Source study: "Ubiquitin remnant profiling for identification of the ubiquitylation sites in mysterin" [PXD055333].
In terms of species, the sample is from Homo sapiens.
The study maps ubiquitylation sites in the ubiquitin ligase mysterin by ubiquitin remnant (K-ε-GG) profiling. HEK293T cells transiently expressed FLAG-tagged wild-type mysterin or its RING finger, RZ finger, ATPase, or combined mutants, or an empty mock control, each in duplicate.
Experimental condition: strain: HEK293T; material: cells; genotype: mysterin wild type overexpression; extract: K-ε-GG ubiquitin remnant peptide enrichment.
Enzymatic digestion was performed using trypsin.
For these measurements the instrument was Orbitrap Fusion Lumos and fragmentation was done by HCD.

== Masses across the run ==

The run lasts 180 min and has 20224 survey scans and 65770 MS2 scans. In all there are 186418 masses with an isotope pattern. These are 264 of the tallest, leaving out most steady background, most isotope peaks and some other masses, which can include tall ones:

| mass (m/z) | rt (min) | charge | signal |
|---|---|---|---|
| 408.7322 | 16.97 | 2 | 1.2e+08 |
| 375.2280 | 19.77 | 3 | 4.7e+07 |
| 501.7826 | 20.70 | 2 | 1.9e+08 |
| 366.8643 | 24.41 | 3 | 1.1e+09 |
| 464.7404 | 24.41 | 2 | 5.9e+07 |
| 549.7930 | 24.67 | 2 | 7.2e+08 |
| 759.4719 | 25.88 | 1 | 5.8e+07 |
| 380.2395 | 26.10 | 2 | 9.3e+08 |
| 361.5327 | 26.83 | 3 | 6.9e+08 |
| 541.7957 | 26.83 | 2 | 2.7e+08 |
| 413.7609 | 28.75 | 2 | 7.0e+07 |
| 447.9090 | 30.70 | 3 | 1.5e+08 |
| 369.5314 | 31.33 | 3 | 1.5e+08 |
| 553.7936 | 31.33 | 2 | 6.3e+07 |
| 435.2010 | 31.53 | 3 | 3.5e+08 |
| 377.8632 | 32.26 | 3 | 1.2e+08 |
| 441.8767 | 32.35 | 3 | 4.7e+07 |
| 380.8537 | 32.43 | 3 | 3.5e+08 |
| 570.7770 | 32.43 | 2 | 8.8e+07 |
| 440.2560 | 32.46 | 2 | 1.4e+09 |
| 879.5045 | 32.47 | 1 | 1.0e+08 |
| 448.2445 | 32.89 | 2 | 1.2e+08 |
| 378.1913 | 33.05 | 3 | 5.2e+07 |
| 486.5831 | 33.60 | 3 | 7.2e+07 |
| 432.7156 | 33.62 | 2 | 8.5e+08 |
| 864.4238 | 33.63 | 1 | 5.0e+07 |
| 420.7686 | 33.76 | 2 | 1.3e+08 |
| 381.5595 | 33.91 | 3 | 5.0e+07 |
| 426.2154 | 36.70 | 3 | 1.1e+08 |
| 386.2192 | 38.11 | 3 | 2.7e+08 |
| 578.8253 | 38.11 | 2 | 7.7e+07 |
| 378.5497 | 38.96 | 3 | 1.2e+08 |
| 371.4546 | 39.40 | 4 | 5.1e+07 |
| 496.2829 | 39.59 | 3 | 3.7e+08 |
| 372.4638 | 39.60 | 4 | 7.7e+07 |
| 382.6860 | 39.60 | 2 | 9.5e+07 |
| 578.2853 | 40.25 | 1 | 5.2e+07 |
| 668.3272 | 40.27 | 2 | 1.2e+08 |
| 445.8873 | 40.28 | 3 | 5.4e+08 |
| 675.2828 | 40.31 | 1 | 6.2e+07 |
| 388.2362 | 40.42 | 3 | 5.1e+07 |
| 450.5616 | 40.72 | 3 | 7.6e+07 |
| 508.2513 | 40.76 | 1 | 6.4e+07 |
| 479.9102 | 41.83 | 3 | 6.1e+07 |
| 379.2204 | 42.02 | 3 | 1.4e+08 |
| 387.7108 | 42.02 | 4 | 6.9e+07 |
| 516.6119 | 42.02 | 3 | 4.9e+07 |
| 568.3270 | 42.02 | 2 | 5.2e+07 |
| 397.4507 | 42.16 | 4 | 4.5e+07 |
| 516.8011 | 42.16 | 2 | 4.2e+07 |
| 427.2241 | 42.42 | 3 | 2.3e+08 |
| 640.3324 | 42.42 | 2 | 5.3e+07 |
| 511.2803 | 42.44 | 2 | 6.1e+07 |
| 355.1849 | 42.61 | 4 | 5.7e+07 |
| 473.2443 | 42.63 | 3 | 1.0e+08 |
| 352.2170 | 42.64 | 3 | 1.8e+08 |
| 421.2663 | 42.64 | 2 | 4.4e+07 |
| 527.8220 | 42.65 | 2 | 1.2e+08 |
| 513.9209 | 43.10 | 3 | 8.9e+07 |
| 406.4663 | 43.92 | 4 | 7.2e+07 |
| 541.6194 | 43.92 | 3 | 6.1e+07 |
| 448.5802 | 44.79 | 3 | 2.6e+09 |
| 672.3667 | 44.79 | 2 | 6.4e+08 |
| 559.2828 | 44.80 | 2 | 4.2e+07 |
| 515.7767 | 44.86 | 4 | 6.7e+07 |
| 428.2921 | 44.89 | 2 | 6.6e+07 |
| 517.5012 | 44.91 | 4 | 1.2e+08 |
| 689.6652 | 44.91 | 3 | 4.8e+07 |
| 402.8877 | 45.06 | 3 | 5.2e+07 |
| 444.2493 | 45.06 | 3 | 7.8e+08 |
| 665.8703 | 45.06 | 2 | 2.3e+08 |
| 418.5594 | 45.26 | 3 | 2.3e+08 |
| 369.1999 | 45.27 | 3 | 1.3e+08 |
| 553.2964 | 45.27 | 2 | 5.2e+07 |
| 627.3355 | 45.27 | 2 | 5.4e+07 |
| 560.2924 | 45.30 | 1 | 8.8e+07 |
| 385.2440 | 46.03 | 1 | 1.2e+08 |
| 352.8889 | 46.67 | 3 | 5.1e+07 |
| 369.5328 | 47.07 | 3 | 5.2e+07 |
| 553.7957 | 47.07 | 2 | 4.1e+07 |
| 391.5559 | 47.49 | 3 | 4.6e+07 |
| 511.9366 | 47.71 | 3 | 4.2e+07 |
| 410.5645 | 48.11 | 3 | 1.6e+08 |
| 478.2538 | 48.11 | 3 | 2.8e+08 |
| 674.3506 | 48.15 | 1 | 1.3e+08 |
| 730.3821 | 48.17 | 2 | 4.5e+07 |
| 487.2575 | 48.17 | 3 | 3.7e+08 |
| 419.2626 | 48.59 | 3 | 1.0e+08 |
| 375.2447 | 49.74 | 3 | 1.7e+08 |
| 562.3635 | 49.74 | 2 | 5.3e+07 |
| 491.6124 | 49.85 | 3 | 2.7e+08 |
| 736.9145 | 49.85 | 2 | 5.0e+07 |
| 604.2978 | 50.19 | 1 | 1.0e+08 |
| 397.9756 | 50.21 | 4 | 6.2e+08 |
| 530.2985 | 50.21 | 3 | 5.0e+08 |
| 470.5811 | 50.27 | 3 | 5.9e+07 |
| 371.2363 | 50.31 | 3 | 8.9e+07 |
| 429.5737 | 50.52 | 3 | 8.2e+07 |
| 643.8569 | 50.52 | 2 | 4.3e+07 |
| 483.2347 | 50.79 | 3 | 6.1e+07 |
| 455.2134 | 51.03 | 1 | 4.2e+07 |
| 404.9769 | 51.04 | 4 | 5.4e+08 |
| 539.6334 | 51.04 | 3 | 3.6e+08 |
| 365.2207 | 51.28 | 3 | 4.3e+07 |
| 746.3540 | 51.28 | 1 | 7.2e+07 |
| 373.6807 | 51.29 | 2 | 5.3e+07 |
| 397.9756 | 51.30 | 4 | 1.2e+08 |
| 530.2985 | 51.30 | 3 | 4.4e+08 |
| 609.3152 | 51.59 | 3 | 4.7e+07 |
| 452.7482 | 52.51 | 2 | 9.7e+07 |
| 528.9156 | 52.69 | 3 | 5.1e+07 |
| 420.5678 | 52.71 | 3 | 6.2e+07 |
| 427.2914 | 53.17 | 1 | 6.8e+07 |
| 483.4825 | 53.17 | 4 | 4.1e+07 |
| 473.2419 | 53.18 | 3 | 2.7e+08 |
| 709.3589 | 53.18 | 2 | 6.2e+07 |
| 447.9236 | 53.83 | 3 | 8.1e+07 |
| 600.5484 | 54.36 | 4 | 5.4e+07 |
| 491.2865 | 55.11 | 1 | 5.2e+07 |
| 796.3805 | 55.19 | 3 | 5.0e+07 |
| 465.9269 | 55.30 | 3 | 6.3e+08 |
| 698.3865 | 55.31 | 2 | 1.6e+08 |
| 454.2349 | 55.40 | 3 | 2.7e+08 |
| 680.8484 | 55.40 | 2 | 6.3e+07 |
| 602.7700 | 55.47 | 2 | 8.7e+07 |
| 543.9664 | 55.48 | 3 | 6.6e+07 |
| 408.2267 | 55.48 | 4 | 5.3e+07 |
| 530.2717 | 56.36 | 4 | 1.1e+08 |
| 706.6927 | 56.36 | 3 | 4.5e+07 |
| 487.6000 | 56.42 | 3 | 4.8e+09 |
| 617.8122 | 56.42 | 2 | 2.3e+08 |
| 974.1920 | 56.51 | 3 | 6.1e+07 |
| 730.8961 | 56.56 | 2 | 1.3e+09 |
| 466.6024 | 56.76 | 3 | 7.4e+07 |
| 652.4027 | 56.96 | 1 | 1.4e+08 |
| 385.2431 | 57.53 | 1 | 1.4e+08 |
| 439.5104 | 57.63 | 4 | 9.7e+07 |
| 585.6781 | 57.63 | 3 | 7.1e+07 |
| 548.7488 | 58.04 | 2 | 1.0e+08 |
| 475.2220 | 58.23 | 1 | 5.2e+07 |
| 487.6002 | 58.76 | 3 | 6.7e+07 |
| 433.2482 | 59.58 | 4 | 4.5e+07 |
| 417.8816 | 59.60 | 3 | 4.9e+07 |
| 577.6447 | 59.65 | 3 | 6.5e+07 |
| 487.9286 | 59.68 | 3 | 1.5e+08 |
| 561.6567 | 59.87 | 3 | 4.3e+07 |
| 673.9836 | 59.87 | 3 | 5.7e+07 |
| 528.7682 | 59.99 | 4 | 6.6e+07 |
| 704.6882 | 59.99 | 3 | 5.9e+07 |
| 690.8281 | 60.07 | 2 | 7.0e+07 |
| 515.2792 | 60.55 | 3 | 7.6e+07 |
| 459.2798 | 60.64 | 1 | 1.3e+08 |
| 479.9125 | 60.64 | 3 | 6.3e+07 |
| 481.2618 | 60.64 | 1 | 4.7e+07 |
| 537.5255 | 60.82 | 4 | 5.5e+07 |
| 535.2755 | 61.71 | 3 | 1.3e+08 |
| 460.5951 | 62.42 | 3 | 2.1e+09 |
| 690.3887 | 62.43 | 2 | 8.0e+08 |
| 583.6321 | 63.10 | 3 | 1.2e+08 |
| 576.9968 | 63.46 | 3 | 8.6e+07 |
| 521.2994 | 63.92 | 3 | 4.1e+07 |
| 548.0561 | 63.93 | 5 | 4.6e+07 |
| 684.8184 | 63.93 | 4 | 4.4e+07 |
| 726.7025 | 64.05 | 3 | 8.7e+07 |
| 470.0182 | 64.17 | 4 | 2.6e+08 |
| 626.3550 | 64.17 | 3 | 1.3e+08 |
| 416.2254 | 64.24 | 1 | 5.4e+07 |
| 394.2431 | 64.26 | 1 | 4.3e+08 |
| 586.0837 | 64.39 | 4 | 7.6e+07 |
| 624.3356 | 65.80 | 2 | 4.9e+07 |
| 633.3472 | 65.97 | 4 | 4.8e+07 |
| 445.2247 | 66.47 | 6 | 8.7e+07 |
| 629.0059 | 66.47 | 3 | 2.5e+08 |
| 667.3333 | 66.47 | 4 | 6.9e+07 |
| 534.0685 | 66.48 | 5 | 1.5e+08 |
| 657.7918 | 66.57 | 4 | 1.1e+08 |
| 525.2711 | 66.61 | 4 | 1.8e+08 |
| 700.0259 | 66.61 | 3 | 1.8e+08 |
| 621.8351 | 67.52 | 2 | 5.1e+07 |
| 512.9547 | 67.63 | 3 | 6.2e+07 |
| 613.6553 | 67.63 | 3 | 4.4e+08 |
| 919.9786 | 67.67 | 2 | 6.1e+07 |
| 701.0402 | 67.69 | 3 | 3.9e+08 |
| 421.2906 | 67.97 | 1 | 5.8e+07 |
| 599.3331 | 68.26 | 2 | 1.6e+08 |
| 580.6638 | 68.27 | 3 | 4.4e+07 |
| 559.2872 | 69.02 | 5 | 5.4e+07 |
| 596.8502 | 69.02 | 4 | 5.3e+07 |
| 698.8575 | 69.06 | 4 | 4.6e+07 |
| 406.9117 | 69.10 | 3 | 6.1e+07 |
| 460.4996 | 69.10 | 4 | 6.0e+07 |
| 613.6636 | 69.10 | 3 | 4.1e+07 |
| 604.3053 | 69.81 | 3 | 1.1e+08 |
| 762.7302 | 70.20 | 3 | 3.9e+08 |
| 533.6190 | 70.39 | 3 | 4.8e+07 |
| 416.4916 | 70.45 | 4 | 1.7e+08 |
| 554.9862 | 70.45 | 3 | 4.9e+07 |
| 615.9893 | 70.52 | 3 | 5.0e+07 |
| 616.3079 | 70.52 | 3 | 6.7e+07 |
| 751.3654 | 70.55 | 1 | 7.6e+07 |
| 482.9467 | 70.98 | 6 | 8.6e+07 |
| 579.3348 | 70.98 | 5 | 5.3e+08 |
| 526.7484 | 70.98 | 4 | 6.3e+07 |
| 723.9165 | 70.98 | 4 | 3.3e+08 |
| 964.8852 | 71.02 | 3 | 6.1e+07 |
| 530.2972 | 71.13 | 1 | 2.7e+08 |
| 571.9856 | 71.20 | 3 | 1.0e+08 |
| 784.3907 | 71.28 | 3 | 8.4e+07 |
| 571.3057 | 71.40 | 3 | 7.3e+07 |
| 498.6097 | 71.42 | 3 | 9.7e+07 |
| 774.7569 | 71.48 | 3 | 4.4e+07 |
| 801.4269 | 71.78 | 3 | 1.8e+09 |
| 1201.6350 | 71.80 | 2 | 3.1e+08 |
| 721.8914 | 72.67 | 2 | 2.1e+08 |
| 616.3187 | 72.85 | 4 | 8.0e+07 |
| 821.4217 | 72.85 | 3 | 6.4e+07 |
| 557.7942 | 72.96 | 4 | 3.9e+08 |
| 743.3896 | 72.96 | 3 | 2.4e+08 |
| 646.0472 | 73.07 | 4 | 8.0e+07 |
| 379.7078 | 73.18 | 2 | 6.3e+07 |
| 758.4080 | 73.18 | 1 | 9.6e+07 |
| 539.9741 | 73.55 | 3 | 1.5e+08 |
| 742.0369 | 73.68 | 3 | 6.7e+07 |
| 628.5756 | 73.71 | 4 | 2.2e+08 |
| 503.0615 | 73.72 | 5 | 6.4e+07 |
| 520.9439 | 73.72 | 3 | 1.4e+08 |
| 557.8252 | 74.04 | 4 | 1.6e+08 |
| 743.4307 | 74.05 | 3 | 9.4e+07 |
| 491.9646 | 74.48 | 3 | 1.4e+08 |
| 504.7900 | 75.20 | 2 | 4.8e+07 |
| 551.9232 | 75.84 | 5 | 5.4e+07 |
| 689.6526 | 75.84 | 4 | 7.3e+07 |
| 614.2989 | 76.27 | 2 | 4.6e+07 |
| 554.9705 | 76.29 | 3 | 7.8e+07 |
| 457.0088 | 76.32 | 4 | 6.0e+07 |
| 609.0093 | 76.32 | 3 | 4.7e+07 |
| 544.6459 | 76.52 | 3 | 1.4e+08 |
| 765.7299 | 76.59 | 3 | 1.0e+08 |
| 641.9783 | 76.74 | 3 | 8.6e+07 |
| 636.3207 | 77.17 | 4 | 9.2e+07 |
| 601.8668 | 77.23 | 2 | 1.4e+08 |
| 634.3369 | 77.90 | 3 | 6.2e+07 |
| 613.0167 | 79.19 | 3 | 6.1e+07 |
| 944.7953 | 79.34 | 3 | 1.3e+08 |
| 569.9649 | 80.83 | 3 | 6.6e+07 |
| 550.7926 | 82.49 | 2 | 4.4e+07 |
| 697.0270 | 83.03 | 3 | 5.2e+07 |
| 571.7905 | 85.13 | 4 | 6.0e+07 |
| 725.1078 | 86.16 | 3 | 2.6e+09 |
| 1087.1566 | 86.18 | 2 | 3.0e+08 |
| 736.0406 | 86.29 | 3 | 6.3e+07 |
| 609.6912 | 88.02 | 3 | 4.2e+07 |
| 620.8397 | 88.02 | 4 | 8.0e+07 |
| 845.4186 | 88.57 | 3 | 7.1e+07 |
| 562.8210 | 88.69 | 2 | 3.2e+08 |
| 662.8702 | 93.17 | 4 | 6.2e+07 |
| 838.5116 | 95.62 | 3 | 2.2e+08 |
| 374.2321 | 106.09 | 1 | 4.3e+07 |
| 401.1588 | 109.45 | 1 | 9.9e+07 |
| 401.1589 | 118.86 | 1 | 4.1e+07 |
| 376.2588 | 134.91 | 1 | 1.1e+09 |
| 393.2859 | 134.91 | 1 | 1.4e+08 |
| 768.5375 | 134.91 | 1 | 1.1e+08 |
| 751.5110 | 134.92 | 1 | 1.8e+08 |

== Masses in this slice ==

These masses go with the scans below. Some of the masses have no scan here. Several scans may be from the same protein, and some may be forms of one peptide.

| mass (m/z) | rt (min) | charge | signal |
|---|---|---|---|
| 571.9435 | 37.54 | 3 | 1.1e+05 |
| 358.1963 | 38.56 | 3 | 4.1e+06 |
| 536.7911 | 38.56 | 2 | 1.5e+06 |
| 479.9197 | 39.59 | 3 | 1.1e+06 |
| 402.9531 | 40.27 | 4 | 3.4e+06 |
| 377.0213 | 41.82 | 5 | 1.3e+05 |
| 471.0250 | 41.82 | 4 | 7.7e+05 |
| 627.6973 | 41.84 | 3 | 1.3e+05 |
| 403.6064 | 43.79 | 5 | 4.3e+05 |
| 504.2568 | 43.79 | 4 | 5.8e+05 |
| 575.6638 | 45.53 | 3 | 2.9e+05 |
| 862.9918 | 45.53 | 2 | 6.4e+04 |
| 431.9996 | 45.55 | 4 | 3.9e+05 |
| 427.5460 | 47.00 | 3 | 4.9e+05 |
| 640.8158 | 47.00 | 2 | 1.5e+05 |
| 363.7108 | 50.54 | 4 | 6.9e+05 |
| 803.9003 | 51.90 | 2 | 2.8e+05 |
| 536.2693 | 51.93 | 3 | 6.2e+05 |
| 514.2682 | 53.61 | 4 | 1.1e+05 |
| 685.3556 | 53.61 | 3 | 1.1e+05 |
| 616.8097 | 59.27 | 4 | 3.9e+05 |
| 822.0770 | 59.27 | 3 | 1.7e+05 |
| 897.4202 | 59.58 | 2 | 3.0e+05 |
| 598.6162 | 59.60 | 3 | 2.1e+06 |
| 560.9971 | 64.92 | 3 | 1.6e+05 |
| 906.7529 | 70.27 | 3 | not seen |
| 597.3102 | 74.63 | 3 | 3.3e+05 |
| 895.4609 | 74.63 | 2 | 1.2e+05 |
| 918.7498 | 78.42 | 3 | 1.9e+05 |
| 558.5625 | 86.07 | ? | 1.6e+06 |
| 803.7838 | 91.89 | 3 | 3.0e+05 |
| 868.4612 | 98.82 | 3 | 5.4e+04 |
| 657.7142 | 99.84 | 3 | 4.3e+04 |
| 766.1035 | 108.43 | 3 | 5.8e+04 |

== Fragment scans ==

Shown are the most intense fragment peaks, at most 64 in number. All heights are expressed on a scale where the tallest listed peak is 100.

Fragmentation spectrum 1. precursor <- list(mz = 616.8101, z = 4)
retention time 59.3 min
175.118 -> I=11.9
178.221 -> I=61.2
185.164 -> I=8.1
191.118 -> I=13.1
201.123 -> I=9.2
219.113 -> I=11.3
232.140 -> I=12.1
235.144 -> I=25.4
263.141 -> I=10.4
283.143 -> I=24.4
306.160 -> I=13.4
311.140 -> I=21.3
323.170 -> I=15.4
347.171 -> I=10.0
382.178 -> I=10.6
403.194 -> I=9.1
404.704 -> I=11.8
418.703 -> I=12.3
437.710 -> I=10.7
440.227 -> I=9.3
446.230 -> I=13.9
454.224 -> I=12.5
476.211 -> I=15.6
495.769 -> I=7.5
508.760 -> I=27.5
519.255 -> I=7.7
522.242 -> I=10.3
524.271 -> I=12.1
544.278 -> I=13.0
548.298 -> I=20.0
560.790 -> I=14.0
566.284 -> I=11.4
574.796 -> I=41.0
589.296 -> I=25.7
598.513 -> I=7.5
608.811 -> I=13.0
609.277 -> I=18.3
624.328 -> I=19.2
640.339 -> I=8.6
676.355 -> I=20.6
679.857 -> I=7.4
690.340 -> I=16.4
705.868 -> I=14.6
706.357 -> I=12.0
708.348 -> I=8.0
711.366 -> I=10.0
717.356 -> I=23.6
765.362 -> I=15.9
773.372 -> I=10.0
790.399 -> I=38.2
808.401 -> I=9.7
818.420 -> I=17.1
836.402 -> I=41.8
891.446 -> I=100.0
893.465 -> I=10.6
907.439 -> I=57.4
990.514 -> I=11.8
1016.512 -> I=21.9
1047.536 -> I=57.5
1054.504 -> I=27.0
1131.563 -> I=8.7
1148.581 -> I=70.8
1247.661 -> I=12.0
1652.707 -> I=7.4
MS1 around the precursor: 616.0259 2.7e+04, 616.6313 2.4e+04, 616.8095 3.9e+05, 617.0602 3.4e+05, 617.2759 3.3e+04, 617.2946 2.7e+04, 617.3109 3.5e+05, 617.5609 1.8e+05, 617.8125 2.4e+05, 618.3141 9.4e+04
What each peak is: 175.118 = y1 | 306.160 = y2 | 548.298 = y3 | 676.355 = y4 | 790.399 = y5 | 891.446 = y6 | 446.230 = y6(2+) | 990.514 = y7 | 495.769 = y7(2+) | 1047.536 = y8 | 524.271 = y8(2+) | 1148.581 = y9 | 574.796 = y9(2+) | 1247.661 = y10 | 624.328 = y10(2+) | 705.868 = y11(2+) | 522.242 = b5 | 609.277 = b6 | 708.348 = b7 | 765.362 = b8 | 836.402 = b9 | 418.703 = b9(2+) | 907.439 = b10 | 454.224 = b10(2+) | 1054.504 = b11 | 773.372 = y5-NH3 | 437.710 = y6-NH3(2+) | 1131.563 = y9-NH3 | 566.284 = y9-NH3(2+) | 690.340 = b7-H2O | 808.401 = a9 | 191.118 = int(AF-CO) | 201.123 = int(VT) | 219.113 = int(AF) | 235.144 = int(YV-CO) | 263.141 = int(YV) | 283.143 = int(FY-CO) | 311.140 = int(FY) | 347.171 = int(GAAF) | 382.178 = int(AFY)
Call: GQQHASVGAAFYVTGVTNQK[GG]MR
Match confidence: firm
From: Angiomotin (AMOT, Q4VCS5)

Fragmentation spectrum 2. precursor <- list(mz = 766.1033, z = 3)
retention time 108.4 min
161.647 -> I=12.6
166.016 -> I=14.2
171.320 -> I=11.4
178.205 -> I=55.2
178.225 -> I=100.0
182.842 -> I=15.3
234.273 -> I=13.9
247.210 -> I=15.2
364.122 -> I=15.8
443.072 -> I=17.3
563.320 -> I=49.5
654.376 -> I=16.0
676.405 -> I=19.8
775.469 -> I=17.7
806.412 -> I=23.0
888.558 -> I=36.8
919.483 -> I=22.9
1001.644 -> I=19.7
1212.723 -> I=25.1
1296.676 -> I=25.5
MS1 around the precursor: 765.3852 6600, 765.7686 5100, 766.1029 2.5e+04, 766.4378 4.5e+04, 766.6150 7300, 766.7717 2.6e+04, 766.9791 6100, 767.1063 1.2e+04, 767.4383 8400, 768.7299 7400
What each peak is: 563.320 = y5 | 676.405 = y6 | 775.469 = y7 | 888.558 = y8 | 1001.644 = y9 | 806.412 = b6 | 919.483 = b7 | 1212.723 = y11-H2O
Call: K[GG]TYIGEIFTQILVLPYVGK
Match confidence: good
From: Serpin B6 (SERPINB6, P35237)

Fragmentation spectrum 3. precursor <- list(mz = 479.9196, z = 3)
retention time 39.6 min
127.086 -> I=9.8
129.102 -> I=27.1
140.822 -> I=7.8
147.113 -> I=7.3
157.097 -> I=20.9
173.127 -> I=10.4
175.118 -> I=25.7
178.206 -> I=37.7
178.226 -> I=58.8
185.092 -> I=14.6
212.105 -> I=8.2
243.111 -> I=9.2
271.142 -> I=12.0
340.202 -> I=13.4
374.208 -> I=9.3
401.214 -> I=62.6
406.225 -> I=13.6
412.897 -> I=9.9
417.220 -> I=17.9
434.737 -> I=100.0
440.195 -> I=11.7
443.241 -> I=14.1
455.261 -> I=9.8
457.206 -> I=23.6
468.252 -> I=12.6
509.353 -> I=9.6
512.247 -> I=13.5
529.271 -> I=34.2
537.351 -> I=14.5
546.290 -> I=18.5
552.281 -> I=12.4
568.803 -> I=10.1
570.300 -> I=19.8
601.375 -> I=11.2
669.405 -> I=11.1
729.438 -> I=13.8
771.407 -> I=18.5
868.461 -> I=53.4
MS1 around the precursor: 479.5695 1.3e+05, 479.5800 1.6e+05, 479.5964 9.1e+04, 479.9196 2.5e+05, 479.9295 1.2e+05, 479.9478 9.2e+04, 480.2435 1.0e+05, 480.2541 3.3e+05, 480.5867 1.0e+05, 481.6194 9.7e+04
What each peak is: 175.118 = y1 | 401.214 = y3 | 529.271 = y4 | 771.407 = y5 | 868.461 = y6 | 434.737 = y6(2+) | 185.092 = b2 | 457.206 = b6 | 512.247 = y4-NH3 | 552.281 = b7-H2O | 157.097 = a2 | 468.252 = int(PK[GG]Q)
Call: SPGGSALPK[GG]QPER
Match confidence: firm
From: Transmembrane protein 127 (TMEM127, O75204)

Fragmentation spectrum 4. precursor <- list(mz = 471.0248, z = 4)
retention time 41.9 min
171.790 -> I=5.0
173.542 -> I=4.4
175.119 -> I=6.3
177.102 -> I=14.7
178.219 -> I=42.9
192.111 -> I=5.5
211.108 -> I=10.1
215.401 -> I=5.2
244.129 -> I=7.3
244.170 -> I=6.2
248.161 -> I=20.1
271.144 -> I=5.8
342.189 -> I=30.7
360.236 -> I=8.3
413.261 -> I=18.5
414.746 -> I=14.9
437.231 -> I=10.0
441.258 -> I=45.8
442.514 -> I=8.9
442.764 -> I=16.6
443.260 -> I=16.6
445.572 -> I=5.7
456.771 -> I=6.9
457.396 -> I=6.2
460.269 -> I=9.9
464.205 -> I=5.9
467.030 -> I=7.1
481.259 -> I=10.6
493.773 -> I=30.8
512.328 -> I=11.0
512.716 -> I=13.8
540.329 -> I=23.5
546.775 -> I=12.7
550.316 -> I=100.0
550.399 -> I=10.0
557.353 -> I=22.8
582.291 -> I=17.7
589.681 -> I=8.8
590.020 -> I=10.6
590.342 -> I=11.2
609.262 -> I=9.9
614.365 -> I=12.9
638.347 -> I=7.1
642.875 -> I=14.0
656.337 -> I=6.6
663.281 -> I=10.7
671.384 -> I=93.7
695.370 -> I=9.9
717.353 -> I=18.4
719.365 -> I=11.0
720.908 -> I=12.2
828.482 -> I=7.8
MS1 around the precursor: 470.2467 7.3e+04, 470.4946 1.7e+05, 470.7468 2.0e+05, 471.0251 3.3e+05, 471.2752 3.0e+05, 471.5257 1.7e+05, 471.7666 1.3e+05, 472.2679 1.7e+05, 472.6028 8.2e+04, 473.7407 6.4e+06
What each peak is: 175.119 = y1 | 717.353 = y7 | 437.231 = y8(2+) | 493.773 = y9(2+) | 550.316 = y10(2+) | 671.384 = y11(2+) | 342.189 = b3 | 441.258 = b4 | 540.329 = b5 | 413.261 = a4 | 512.328 = a5
Call: RGQVVK[GG]IIRPSETAGR
Match confidence: firm
From: DNA-directed RNA polymerases I, II, and III subunit RPABC1 (POLR2E, P19388)

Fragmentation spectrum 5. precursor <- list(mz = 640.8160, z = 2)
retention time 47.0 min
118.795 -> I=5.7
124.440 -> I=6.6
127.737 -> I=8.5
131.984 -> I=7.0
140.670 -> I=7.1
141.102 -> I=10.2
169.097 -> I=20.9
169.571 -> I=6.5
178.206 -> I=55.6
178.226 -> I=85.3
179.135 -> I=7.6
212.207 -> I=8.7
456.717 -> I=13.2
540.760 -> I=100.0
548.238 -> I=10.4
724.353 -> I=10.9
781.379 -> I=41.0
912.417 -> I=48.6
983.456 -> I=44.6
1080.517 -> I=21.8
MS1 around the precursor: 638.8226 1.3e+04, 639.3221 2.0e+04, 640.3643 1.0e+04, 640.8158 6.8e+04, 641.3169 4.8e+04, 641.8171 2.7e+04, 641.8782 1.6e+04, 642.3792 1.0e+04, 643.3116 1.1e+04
What each peak is: 724.353 = y4 | 781.379 = y5 | 912.417 = y6 | 456.717 = y6(2+) | 983.456 = y7 | 1080.517 = y8 | 540.760 = y8(2+) | 141.102 = int(PA-CO) | 169.097 = int(PA)
Call: LSPAMGC[Carbamidomethyl]K[GG]FR
Match confidence: firm
From: Fibronectin type-III domain-containing protein 3A (FNDC3A, Q9Y2H6)

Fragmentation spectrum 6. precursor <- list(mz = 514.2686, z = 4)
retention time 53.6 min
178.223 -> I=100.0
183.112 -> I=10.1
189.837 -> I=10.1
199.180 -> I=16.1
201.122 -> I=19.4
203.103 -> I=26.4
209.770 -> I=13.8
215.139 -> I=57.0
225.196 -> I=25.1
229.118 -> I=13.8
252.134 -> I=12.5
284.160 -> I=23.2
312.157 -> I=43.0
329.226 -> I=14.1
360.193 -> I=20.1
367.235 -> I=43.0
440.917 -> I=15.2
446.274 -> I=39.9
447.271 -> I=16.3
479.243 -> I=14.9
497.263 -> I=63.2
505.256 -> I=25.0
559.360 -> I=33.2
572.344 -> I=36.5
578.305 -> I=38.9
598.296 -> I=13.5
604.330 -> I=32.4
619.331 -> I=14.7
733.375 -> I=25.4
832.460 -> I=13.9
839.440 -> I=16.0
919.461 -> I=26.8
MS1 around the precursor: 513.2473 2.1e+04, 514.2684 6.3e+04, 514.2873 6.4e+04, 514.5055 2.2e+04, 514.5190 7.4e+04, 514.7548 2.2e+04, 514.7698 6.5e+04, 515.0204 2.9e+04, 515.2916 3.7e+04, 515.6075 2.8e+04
What each peak is: 505.256 = y4 | 604.330 = y5 | 733.375 = y6 | 919.461 = y8 | 479.243 = b4 | 578.305 = b5
Call: NLHNVLDSK[GG]SVEVETQK
Match confidence: good
From: Centromere protein F (CENPF, P49454)

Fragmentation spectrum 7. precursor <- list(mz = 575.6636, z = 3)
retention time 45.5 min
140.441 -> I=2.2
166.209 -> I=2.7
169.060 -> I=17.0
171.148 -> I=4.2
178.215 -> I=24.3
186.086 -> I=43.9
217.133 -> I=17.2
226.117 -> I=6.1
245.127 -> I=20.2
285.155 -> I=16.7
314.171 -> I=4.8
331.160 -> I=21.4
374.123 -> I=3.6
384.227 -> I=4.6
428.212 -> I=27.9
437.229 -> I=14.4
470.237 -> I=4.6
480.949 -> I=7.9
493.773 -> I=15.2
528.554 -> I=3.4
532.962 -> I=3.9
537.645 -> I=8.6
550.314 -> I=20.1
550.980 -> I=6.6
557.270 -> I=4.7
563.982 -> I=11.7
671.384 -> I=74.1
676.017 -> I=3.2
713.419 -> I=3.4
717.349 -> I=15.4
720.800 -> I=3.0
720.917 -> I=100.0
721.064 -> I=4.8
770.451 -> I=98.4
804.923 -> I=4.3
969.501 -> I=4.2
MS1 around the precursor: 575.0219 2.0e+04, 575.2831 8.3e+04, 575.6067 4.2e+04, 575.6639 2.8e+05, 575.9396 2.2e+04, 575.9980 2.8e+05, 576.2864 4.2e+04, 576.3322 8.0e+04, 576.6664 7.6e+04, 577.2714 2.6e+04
Against scan 4, the neutral mass is about 156.10 Da lighter. The peaks in common include scan 4's y7, y8(2+), y9(2+), y10(2+) and y11(2+). Moved by the same mass: scan 4's b3 to 186.086 (b2 here), b4 to 285.155 (b3 here), b5 to 384.227 (b4 here).
What each peak is: 717.349 = y7 | 437.229 = y8(2+) | 493.773 = y9(2+) | 550.314 = y10(2+) | 671.384 = y11(2+) | 720.917 = y12(2+) | 480.949 = y12(3+) | 770.451 = y13(2+) | 186.086 = b2 | 285.155 = b3 | 384.227 = b4 | 969.501 = y9-NH3 | 169.060 = b2-NH3 | 470.237 = int(RPSE)
Call: GQVVK[GG]IIRPSETAGR
Match confidence: firm
From: DNA-directed RNA polymerases I, II, and III subunit RPABC1 (POLR2E, P19388)

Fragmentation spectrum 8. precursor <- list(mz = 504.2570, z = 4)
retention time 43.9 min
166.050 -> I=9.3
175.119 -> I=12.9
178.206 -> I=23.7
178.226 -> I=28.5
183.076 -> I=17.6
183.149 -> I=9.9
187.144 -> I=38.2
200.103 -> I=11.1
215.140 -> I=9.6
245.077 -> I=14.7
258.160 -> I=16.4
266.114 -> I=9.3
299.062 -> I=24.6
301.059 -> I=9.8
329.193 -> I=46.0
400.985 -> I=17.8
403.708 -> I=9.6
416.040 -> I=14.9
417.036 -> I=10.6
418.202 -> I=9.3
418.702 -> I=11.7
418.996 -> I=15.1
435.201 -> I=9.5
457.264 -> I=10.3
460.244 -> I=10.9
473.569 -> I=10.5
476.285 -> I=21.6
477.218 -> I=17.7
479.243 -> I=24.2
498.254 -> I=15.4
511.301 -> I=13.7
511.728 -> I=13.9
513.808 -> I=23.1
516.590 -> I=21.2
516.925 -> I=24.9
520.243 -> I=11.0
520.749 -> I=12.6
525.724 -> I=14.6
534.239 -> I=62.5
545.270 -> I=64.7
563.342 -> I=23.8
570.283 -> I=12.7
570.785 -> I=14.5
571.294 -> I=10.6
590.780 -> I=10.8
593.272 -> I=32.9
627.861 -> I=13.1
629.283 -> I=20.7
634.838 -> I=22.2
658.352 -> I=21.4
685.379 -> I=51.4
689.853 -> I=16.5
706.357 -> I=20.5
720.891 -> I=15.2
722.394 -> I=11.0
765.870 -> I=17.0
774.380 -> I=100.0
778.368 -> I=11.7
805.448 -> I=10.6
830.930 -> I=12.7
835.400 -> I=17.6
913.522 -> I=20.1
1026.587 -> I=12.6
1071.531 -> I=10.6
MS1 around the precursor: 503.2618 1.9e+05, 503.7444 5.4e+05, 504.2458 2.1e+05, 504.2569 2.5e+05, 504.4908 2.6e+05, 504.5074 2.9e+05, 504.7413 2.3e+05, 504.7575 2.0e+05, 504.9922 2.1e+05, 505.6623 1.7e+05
What each peak is: 175.119 = y1 | 629.283 = y5 | 1071.531 = y8 | 774.380 = y12(2+) | 516.590 = y12(3+) | 830.930 = y13(2+) | 200.103 = b2 | 765.870 = y12-NH3(2+) | 183.076 = b2-NH3 | 516.925 = y12(3+) isotope
Call: AQGPLPNQHSLK[GG]GMEHR
Match confidence: good
From: Angiomotin (AMOT, Q4VCS5)

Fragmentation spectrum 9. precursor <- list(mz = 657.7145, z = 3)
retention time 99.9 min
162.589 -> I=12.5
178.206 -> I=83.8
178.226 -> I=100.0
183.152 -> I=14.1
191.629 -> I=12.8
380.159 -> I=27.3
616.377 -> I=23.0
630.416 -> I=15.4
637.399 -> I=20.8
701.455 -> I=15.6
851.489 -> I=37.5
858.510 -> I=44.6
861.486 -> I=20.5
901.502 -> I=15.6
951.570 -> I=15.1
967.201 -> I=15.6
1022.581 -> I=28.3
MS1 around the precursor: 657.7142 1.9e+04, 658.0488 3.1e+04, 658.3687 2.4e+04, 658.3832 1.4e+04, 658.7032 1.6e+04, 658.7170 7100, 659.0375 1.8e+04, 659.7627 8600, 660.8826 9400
What each peak is: 616.377 = y5 | 858.510 = y7 | 637.399 = b5 | 851.489 = b7
Call: LK[GG]APLVDVYELTNLLR
Match confidence: good
From: Mucosa-associated lymphoid tissue lymphoma translocation protein 1 (MALT1, Q9UDY8)

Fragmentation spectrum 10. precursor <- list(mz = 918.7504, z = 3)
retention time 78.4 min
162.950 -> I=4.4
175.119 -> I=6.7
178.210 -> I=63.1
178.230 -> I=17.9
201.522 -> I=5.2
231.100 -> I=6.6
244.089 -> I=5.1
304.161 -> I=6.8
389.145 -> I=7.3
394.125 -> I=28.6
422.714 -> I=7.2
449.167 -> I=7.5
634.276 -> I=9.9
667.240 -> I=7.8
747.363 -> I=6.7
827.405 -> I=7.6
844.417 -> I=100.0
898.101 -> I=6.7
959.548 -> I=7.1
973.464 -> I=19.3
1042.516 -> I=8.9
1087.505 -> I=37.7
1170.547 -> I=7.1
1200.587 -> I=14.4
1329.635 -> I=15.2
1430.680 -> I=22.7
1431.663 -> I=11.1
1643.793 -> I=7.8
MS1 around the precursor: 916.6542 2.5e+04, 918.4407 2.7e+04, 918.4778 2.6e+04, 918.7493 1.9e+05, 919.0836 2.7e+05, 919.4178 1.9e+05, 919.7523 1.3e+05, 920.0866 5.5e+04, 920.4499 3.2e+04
What each peak is: 175.119 = y1 | 304.161 = y2 | 634.276 = y5 | 747.363 = y6 | 844.417 = y7 | 422.714 = y7(2+) | 973.464 = y8 | 1087.505 = y9 | 1200.587 = y10 | 1329.635 = y11 | 1430.680 = y12 | 1643.793 = y14 | 394.125 = b3 | 667.240 = b6 | 231.100 = int(TE)
Call: YDDMAAAMK[GG]NVTELNEPLSNEER
Match confidence: firm
From: 14-3-3 protein gamma (YWHAG, P61981)

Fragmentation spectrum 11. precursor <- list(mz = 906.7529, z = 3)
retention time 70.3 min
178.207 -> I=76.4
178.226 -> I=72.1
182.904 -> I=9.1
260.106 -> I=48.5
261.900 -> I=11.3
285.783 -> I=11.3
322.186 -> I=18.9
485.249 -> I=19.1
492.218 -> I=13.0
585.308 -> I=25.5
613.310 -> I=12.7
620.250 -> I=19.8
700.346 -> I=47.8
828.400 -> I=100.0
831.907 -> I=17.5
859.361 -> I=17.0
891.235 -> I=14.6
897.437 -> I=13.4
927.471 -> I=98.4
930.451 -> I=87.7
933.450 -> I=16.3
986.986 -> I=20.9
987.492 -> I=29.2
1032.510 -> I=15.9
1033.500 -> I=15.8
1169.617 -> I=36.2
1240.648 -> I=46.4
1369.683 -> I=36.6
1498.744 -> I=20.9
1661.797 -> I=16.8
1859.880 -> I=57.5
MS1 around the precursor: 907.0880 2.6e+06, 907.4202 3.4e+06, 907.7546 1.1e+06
What each peak is: 322.186 = y2 | 485.249 = y3 | 613.310 = y4 | 700.346 = y5 | 828.400 = y6 | 927.471 = y7 | 1169.617 = y8 | 585.308 = y8(2+) | 1240.648 = y9 | 1369.683 = y10 | 1498.744 = y11 | 1661.797 = y12 | 1859.880 = y14 | 930.451 = y14(2+) | 986.986 = y15(2+) | 260.106 = b2 | 859.361 = b7 | 987.492 = y15(2+) isotope
Call: MQNNEELPTYEEAK[GG]VQSQYFR
Match confidence: firm
From: Angiomotin (AMOT, Q4VCS5)

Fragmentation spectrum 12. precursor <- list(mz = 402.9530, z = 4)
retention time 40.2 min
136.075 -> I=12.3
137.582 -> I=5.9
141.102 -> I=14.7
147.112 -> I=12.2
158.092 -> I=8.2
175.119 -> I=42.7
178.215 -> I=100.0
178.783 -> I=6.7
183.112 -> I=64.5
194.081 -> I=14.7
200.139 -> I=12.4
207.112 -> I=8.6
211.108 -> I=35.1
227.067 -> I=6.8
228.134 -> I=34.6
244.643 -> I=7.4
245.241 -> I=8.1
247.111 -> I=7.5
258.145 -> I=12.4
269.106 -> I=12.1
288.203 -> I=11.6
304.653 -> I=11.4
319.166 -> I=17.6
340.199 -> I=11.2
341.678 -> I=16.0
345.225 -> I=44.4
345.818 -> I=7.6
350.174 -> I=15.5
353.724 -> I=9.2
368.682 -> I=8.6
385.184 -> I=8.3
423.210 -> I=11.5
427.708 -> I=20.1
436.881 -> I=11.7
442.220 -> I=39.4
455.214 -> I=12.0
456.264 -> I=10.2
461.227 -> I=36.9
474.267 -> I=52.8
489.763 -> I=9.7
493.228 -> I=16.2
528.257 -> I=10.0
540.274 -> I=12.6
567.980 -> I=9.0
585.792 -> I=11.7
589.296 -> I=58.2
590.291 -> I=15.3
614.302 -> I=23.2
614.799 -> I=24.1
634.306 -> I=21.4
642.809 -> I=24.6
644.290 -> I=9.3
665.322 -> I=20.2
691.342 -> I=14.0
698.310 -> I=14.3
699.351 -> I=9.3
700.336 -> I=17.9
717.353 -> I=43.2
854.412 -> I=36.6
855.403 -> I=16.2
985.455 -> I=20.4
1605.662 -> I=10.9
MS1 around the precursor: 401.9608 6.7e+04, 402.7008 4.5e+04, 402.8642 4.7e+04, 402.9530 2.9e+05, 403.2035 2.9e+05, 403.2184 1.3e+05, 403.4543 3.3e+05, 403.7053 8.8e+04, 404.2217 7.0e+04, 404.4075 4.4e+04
What each peak is: 175.119 = y1 | 288.203 = y2 | 345.225 = y3 | 474.267 = y4 | 589.296 = y5 | 717.353 = y6 | 854.412 = y7 | 427.708 = y7(2+) | 985.455 = y8 | 493.228 = y8(2+) | 614.302 = y9(2+) | 642.809 = y10(2+) | 691.342 = y11(2+) | 461.227 = y11(3+) | 228.134 = b2 | 158.092 = y1-NH3 | 699.351 = y6-H2O | 350.174 = y6-H2O(2+) | 211.108 = b2-NH3 | 200.139 = a2 | 269.106 = int(MH) | 528.257 = int(PGK[GG]M) | 665.322 = int(PGK[GG]MH) | 614.799 = y9(2+) isotope
Call: LNPGK[GG]MHQDEGLR
Match confidence: firm
From: Angiomotin (AMOT, Q4VCS5)

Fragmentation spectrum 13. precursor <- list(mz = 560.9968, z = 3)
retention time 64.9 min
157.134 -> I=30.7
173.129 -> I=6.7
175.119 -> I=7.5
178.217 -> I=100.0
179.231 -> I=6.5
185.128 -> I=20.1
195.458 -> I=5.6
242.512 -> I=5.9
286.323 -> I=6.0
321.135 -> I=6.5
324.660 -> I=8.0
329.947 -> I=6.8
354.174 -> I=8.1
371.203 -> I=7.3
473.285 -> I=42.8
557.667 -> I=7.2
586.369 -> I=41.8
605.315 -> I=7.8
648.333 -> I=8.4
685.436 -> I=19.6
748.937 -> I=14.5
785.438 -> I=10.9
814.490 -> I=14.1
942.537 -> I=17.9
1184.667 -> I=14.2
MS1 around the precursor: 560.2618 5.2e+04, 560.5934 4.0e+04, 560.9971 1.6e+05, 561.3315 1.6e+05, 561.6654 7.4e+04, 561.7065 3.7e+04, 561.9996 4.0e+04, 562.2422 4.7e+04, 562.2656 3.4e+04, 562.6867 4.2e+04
What each peak is: 175.119 = y1 | 473.285 = y4 | 586.369 = y5 | 685.436 = y6 | 814.490 = y7 | 942.537 = y8 | 1184.667 = y9 | 748.937 = y12(2+) | 185.128 = b2 | 157.134 = a2 | 371.203 = int(QK[GG])
Call: ALLAQK[GG]QEVLGQLR
Match confidence: firm
From: E3 ubiquitin-protein ligase TRIM56 (TRIM56, Q9BRZ2)

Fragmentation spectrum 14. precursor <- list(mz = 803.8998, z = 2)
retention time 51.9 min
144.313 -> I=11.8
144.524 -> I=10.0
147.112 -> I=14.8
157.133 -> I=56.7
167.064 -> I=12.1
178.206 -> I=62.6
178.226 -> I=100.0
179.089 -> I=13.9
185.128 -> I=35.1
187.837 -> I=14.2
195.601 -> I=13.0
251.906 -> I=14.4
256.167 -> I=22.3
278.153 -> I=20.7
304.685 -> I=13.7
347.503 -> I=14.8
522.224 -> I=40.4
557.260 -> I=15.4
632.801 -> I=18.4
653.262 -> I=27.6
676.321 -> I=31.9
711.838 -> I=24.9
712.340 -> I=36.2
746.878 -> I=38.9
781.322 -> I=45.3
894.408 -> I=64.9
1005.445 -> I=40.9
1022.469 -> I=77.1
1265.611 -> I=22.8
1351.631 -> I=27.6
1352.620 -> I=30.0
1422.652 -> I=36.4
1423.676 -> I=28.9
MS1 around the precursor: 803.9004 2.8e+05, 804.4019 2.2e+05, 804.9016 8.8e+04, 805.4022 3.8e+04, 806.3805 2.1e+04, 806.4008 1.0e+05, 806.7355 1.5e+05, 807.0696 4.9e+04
What each peak is: 147.112 = y1 | 278.153 = y2 | 522.224 = y4 | 653.262 = y5 | 781.322 = y6 | 894.408 = y7 | 1022.469 = y8 | 632.801 = y9(2+) | 1351.631 = y10 | 676.321 = y10(2+) | 1422.652 = y11 | 711.838 = y11(2+) | 185.128 = b2 | 256.167 = b3 | 1005.445 = y8-NH3 | 157.133 = a2 | 712.340 = y11(2+) isotope
Call: ALASK[GG]QLQMDEMK
Match confidence: firm
From: Optineurin (OPTN, Q96CV9)

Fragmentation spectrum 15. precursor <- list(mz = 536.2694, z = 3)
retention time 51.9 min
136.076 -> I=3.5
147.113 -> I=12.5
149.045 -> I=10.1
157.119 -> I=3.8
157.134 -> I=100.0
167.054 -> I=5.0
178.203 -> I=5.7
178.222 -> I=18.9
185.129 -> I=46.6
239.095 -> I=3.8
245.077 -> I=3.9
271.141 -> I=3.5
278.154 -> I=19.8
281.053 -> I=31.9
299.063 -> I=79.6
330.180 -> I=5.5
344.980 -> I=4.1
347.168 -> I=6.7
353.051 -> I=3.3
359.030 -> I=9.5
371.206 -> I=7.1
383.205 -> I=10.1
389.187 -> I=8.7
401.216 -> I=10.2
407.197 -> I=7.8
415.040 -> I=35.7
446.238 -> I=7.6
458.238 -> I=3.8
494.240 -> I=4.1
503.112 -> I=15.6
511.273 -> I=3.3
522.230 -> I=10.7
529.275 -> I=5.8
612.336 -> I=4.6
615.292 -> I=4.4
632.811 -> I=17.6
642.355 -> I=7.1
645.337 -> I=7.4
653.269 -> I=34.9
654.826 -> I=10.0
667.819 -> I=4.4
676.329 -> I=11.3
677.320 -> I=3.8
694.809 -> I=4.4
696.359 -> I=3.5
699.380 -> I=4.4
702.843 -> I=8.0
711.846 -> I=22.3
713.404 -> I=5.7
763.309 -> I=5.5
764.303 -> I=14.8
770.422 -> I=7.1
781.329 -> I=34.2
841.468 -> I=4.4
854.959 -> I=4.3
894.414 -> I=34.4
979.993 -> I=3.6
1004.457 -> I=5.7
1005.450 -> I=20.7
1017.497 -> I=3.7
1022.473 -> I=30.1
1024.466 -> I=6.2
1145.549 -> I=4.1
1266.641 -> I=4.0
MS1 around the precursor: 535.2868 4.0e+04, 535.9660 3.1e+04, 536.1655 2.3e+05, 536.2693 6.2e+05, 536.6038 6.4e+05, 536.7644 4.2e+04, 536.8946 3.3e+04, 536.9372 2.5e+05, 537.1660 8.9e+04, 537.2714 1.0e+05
Same neutral mass as scan 14, at another charge and at about the same time. Recurring here: that scan's y4, y5, y6, y7, y8, y9(2+), y10(2+) and y11(2+).
What each peak is: 147.113 = y1 | 278.154 = y2 | 407.197 = y3 | 522.230 = y4 | 653.269 = y5 | 781.329 = y6 | 894.414 = y7 | 1022.473 = y8 | 632.811 = y9(2+) | 676.329 = y10(2+) | 711.846 = y11(2+) | 185.129 = b2 | 713.404 = b6 | 389.187 = y3-H2O | 763.309 = y6-H2O | 764.303 = y6-NH3 | 1004.457 = y8-H2O | 1005.450 = y8-NH3 | 667.819 = y10-NH3(2+) | 702.843 = y11-H2O(2+) | 696.359 = b6-NH3 | 157.134 = a2 | 245.077 = int(DE) | 330.180 = int(SK[GG]) | 371.206 = int(K[GG]Q) | 383.205 = int(ASK[GG]-H2O) | 401.216 = int(ASK[GG]) | 458.238 = int(SK[GG]Q) | 529.275 = int(ASK[GG]Q)
Call: ALASK[GG]QLQMDEMK
Match confidence: firm
From: Optineurin (OPTN, Q96CV9)

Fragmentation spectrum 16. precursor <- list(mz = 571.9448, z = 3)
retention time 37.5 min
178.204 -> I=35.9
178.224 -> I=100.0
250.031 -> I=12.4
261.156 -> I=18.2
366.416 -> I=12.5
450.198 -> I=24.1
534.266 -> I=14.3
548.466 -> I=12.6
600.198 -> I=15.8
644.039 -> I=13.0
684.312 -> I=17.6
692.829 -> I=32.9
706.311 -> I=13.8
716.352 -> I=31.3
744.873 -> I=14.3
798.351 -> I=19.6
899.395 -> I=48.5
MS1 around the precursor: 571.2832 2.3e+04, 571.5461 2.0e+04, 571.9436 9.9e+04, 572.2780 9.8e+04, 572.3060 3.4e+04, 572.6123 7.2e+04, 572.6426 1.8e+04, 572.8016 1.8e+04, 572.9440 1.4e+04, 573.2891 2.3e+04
What each peak is: 684.312 = y5 | 798.351 = y6 | 899.395 = y7 | 450.198 = y7(2+) | 692.829 = y12(2+) | 716.352 = b6
Call: SK[GG]DASLVTNEDHQR
Match confidence: good
From: Centromere protein F (CENPF, P49454)

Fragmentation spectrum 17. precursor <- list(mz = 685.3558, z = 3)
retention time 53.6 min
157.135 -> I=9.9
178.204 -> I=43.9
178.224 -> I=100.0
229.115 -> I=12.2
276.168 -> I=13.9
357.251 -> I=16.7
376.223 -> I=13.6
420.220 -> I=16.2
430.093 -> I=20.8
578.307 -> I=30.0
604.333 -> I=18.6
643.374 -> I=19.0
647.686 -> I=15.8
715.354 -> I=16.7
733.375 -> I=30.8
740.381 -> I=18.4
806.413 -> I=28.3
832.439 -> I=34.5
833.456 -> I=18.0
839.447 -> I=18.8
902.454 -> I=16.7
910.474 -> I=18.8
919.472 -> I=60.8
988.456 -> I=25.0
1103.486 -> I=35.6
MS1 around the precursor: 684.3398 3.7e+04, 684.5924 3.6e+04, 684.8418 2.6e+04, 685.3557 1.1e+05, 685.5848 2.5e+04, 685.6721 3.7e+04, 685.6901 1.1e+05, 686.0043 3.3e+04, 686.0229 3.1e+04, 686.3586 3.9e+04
Same neutral mass as scan 6, at another charge and at about the same time. Shared peaks include that scan's b5, y5, y6 and y8.
What each peak is: 376.223 = y3 | 604.333 = y5 | 733.375 = y6 | 832.439 = y7 | 919.472 = y8 | 578.307 = b5 | 806.413 = b7 | 715.354 = y6-H2O | 902.454 = y8-NH3
Call: NLHNVLDSK[GG]SVEVETQK
Match confidence: good
From: Centromere protein F (CENPF, P49454)

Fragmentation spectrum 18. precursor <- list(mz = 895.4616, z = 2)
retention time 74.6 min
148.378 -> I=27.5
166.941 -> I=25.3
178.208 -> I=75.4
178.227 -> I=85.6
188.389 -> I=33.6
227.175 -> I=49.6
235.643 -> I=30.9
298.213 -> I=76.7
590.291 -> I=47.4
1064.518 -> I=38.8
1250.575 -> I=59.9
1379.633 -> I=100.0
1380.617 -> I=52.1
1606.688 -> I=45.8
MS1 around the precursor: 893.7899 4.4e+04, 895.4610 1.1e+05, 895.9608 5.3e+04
What each peak is: 590.291 = y4 | 1064.518 = y7 | 1250.575 = y9 | 1379.633 = y10 | 227.175 = b2 | 298.213 = b3
Call: ILALEADMTK[GG]WEQK
Match confidence: good
From: Angiomotin (AMOT, Q4VCS5) (or a close relative)

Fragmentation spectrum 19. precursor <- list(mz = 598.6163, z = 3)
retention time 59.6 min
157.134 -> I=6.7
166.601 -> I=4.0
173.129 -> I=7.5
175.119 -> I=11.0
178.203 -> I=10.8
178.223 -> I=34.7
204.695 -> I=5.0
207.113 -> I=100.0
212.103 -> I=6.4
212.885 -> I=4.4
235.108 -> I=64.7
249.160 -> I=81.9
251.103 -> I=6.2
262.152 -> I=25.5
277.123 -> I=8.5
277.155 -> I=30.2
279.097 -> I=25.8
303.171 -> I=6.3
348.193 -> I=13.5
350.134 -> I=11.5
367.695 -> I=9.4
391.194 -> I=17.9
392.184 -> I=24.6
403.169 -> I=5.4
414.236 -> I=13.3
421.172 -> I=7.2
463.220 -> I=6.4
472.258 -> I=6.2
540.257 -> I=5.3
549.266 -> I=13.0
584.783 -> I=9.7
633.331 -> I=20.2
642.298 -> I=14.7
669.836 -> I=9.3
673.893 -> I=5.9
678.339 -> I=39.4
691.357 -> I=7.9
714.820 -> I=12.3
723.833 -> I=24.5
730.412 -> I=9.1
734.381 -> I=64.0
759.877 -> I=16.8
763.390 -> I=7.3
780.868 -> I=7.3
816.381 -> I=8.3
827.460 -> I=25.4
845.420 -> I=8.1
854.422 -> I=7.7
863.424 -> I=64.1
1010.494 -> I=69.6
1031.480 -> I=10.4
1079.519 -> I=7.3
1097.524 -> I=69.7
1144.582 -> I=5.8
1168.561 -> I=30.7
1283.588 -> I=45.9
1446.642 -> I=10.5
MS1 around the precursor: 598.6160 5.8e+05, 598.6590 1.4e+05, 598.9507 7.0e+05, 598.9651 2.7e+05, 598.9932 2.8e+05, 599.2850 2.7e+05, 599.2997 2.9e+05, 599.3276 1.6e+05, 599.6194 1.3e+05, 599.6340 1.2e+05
What each peak is: 175.119 = y1 | 262.152 = y2 | 391.194 = y3 | 633.331 = y4 | 734.381 = y5 | 367.695 = y5(2+) | 863.424 = y6 | 1010.494 = y7 | 1097.524 = y8 | 549.266 = y8(2+) | 1168.561 = y9 | 584.783 = y9(2+) | 1283.588 = y10 | 642.298 = y10(2+) | 1446.642 = y11 | 723.833 = y11(2+) | 235.108 = b2 | 348.193 = b3 | 845.420 = y6-H2O | 1079.519 = y8-H2O | 540.257 = y8-H2O(2+) | 714.820 = y11-H2O(2+) | 207.113 = a2 | 249.160 = int(LY-CO) | 251.103 = int(YD-CO) | 277.155 = int(LY) | 279.097 = int(YD) | 350.134 = int(YDA) | 392.184 = int(LYD) | 421.172 = int(DASF) | 463.220 = int(ALYD)
Call: YALYDASFETK[GG]ESR
Match confidence: firm
From: Destrin (DSTN, P60981)

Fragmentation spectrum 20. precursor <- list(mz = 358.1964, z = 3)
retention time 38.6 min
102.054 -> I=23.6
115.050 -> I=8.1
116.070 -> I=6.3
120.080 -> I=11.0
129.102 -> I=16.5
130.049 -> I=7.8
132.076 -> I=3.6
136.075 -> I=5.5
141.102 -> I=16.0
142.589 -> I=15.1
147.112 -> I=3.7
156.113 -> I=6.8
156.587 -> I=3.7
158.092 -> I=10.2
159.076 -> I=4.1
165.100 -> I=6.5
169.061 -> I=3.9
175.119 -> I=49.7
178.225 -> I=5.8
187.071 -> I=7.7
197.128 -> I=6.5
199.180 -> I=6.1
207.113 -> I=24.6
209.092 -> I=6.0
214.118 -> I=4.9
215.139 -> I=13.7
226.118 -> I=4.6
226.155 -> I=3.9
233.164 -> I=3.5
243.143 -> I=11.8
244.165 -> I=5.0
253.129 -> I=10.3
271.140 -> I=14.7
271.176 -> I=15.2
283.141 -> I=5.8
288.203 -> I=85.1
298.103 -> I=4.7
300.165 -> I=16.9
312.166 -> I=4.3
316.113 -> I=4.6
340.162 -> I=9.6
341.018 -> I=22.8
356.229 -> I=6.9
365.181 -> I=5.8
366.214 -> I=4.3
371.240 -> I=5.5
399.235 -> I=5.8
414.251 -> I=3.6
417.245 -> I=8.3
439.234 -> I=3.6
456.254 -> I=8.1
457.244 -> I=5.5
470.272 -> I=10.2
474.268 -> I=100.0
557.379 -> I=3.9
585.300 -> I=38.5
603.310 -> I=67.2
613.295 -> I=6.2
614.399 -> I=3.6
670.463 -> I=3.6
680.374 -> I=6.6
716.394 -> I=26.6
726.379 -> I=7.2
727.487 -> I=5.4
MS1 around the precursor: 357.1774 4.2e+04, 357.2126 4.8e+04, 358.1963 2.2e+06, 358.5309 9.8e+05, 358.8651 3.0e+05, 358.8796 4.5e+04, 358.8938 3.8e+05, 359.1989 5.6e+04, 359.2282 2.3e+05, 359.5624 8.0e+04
What each peak is: 175.119 = y1 | 288.203 = y2 | 417.245 = y3 | 474.268 = y4 | 603.310 = y5 | 716.394 = y6 | 470.272 = b3 | 300.165 = b4(2+) | 158.092 = y1-NH3 | 271.176 = y2-NH3 | 399.235 = y3-H2O | 456.254 = y4-H2O | 457.244 = y4-NH3 | 585.300 = y5-H2O | 340.162 = b2-NH3 | 159.076 = int(EG-CO) | 169.061 = int(EG-H2O) | 187.071 = int(EG) | 298.103 = int(EGE-H2O) | 316.113 = int(EGE) | 356.229 = int(K[GG]L) | 102.054 = Imm-E
Call: NK[GG]LEGEIR
Match confidence: firm
From: Angiomotin (AMOT, Q4VCS5) (or a close relative)

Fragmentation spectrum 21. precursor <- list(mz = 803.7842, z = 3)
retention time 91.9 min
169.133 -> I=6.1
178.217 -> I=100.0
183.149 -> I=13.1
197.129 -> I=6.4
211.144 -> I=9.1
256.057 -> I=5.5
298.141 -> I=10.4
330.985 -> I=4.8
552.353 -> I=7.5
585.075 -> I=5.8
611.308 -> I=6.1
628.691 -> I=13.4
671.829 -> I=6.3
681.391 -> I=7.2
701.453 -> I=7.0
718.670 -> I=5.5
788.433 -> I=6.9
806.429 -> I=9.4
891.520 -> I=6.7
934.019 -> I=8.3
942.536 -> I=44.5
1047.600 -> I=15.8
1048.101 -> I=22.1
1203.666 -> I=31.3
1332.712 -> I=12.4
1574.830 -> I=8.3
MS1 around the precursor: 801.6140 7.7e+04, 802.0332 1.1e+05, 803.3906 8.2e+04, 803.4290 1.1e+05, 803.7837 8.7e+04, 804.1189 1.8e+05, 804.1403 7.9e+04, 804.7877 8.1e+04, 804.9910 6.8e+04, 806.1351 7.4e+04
What each peak is: 701.453 = y6 | 1203.666 = y10 | 1332.712 = y11 | 1574.830 = y12 | 942.536 = y15(2+) | 1047.600 = y17(2+) | 934.019 = y15-NH3(2+) | 298.141 = b3-H2O | 681.391 = int(PVIK[GG]E) | 1048.101 = y17(2+) isotope
Call: DSIPLPVIK[GG]EPNQYVQTILK
Match confidence: good
From: Ral GTPase-activating protein subunit beta (RALGAPB, Q86X10)

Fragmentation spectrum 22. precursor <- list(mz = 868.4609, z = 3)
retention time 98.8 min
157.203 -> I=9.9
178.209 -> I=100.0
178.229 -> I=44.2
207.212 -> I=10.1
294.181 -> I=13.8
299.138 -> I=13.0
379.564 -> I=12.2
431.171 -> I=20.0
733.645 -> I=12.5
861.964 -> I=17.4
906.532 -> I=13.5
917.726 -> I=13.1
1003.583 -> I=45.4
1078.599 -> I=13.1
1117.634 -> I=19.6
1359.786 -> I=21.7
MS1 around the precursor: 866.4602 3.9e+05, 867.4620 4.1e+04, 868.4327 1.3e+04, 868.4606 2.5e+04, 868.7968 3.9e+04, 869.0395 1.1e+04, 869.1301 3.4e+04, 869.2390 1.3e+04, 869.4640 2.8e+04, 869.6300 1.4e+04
What each peak is: 294.181 = y2 | 906.532 = y8 | 1003.583 = y9 | 1117.634 = y10 | 431.171 = b4 | 1078.599 = y20-NH3(2+)
Call: AC[Carbamidomethyl]QALGAMLSK[GG]GALNPADITVLFK
Match confidence: tentative
From: Negative elongation factor C/D (NELFCD, Q8IXH7), if the peptide is right

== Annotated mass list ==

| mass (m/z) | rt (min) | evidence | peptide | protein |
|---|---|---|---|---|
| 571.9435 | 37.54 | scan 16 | SK[GG]DASLVTNEDHQR | CENPF |
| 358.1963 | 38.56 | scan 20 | NK[GG]LEGEIR | AMOT (or a close relative) |
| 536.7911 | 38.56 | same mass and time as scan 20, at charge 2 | NK[GG]LEGEIR | AMOT (or a close relative) |
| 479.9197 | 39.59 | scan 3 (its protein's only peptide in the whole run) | SPGGSALPK[GG]QPER | TMEM127 (rests on one peptide) |
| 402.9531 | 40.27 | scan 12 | LNPGK[GG]MHQDEGLR | AMOT |
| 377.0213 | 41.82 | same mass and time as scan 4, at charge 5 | RGQVVK[GG]IIRPSETAGR | POLR2E |
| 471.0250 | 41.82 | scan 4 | RGQVVK[GG]IIRPSETAGR | POLR2E |
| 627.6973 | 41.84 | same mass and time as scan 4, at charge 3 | RGQVVK[GG]IIRPSETAGR | POLR2E |
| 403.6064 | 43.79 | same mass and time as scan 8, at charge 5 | AQGPLPNQHSLK[GG]GMEHR | AMOT |
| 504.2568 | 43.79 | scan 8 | AQGPLPNQHSLK[GG]GMEHR | AMOT |
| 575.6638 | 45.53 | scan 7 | GQVVK[GG]IIRPSETAGR | POLR2E |
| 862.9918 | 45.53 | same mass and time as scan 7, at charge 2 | GQVVK[GG]IIRPSETAGR | POLR2E |
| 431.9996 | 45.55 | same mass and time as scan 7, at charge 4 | GQVVK[GG]IIRPSETAGR | POLR2E |
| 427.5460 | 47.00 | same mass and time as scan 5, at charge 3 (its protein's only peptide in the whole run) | LSPAMGC[Carbamidomethyl]K[GG]FR | FNDC3A (rests on one peptide) |
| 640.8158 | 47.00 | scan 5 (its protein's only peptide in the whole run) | LSPAMGC[Carbamidomethyl]K[GG]FR | FNDC3A (rests on one peptide) |
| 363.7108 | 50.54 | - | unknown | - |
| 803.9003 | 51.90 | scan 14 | ALASK[GG]QLQMDEMK | OPTN |
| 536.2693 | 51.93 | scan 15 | ALASK[GG]QLQMDEMK | OPTN |
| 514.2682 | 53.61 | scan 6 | NLHNVLDSK[GG]SVEVETQK | CENPF |
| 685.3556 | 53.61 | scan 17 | NLHNVLDSK[GG]SVEVETQK | CENPF |
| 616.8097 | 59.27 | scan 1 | GQQHASVGAAFYVTGVTNQK[GG]MR | AMOT |
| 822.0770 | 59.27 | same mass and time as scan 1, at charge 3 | GQQHASVGAAFYVTGVTNQK[GG]MR | AMOT |
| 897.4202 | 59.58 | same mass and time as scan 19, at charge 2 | YALYDASFETK[GG]ESR | DSTN |
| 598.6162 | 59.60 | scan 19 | YALYDASFETK[GG]ESR | DSTN |
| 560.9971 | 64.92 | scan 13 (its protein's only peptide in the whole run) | ALLAQK[GG]QEVLGQLR | TRIM56 (rests on one peptide) |
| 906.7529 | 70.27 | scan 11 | MQNNEELPTYEEAK[GG]VQSQYFR | AMOT |
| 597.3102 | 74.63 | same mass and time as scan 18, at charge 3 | ILALEADMTK[GG]WEQK | AMOT (or a close relative) |
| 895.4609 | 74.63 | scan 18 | ILALEADMTK[GG]WEQK | AMOT (or a close relative) |
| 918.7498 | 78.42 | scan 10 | YDDMAAAMK[GG]NVTELNEPLSNEER | YWHAG |
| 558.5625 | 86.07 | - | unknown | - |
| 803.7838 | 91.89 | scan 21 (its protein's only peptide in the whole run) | DSIPLPVIK[GG]EPNQYVQTILK | RALGAPB (rests on one peptide) |
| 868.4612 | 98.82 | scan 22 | AC[Carbamidomethyl]QALGAMLSK[GG]GALNPADITVLFK (uncertain) | NELFCD, if the peptide is right |
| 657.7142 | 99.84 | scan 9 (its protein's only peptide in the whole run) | LK[GG]APLVDVYELTNLLR | MALT1 (rests on one peptide) |
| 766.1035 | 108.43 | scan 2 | K[GG]TYIGEIFTQILVLPYVGK | SERPINB6 |

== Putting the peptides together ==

- Scans 1, 8, 11, 12, 18 and 20: 6 peptides of Angiomotin (AMOT, Q4VCS5). These scans cover residues 100-142, 152-164, 220-236, 495-502 and 671-684 of its 1084 residues. 2 of the peptides could also come from a close relative.
- Scans 4 and 7: 2 peptides of DNA-directed RNA polymerases I, II, and III subunit RPABC1 (POLR2E, P19388). These scans cover residues 187-202 of its 210 residues.
- Scans 6, 16 and 17: 2 peptides of Centromere protein F (CENPF, P49454). These scans cover residues 681-697 and 769-782 of its 3114 residues.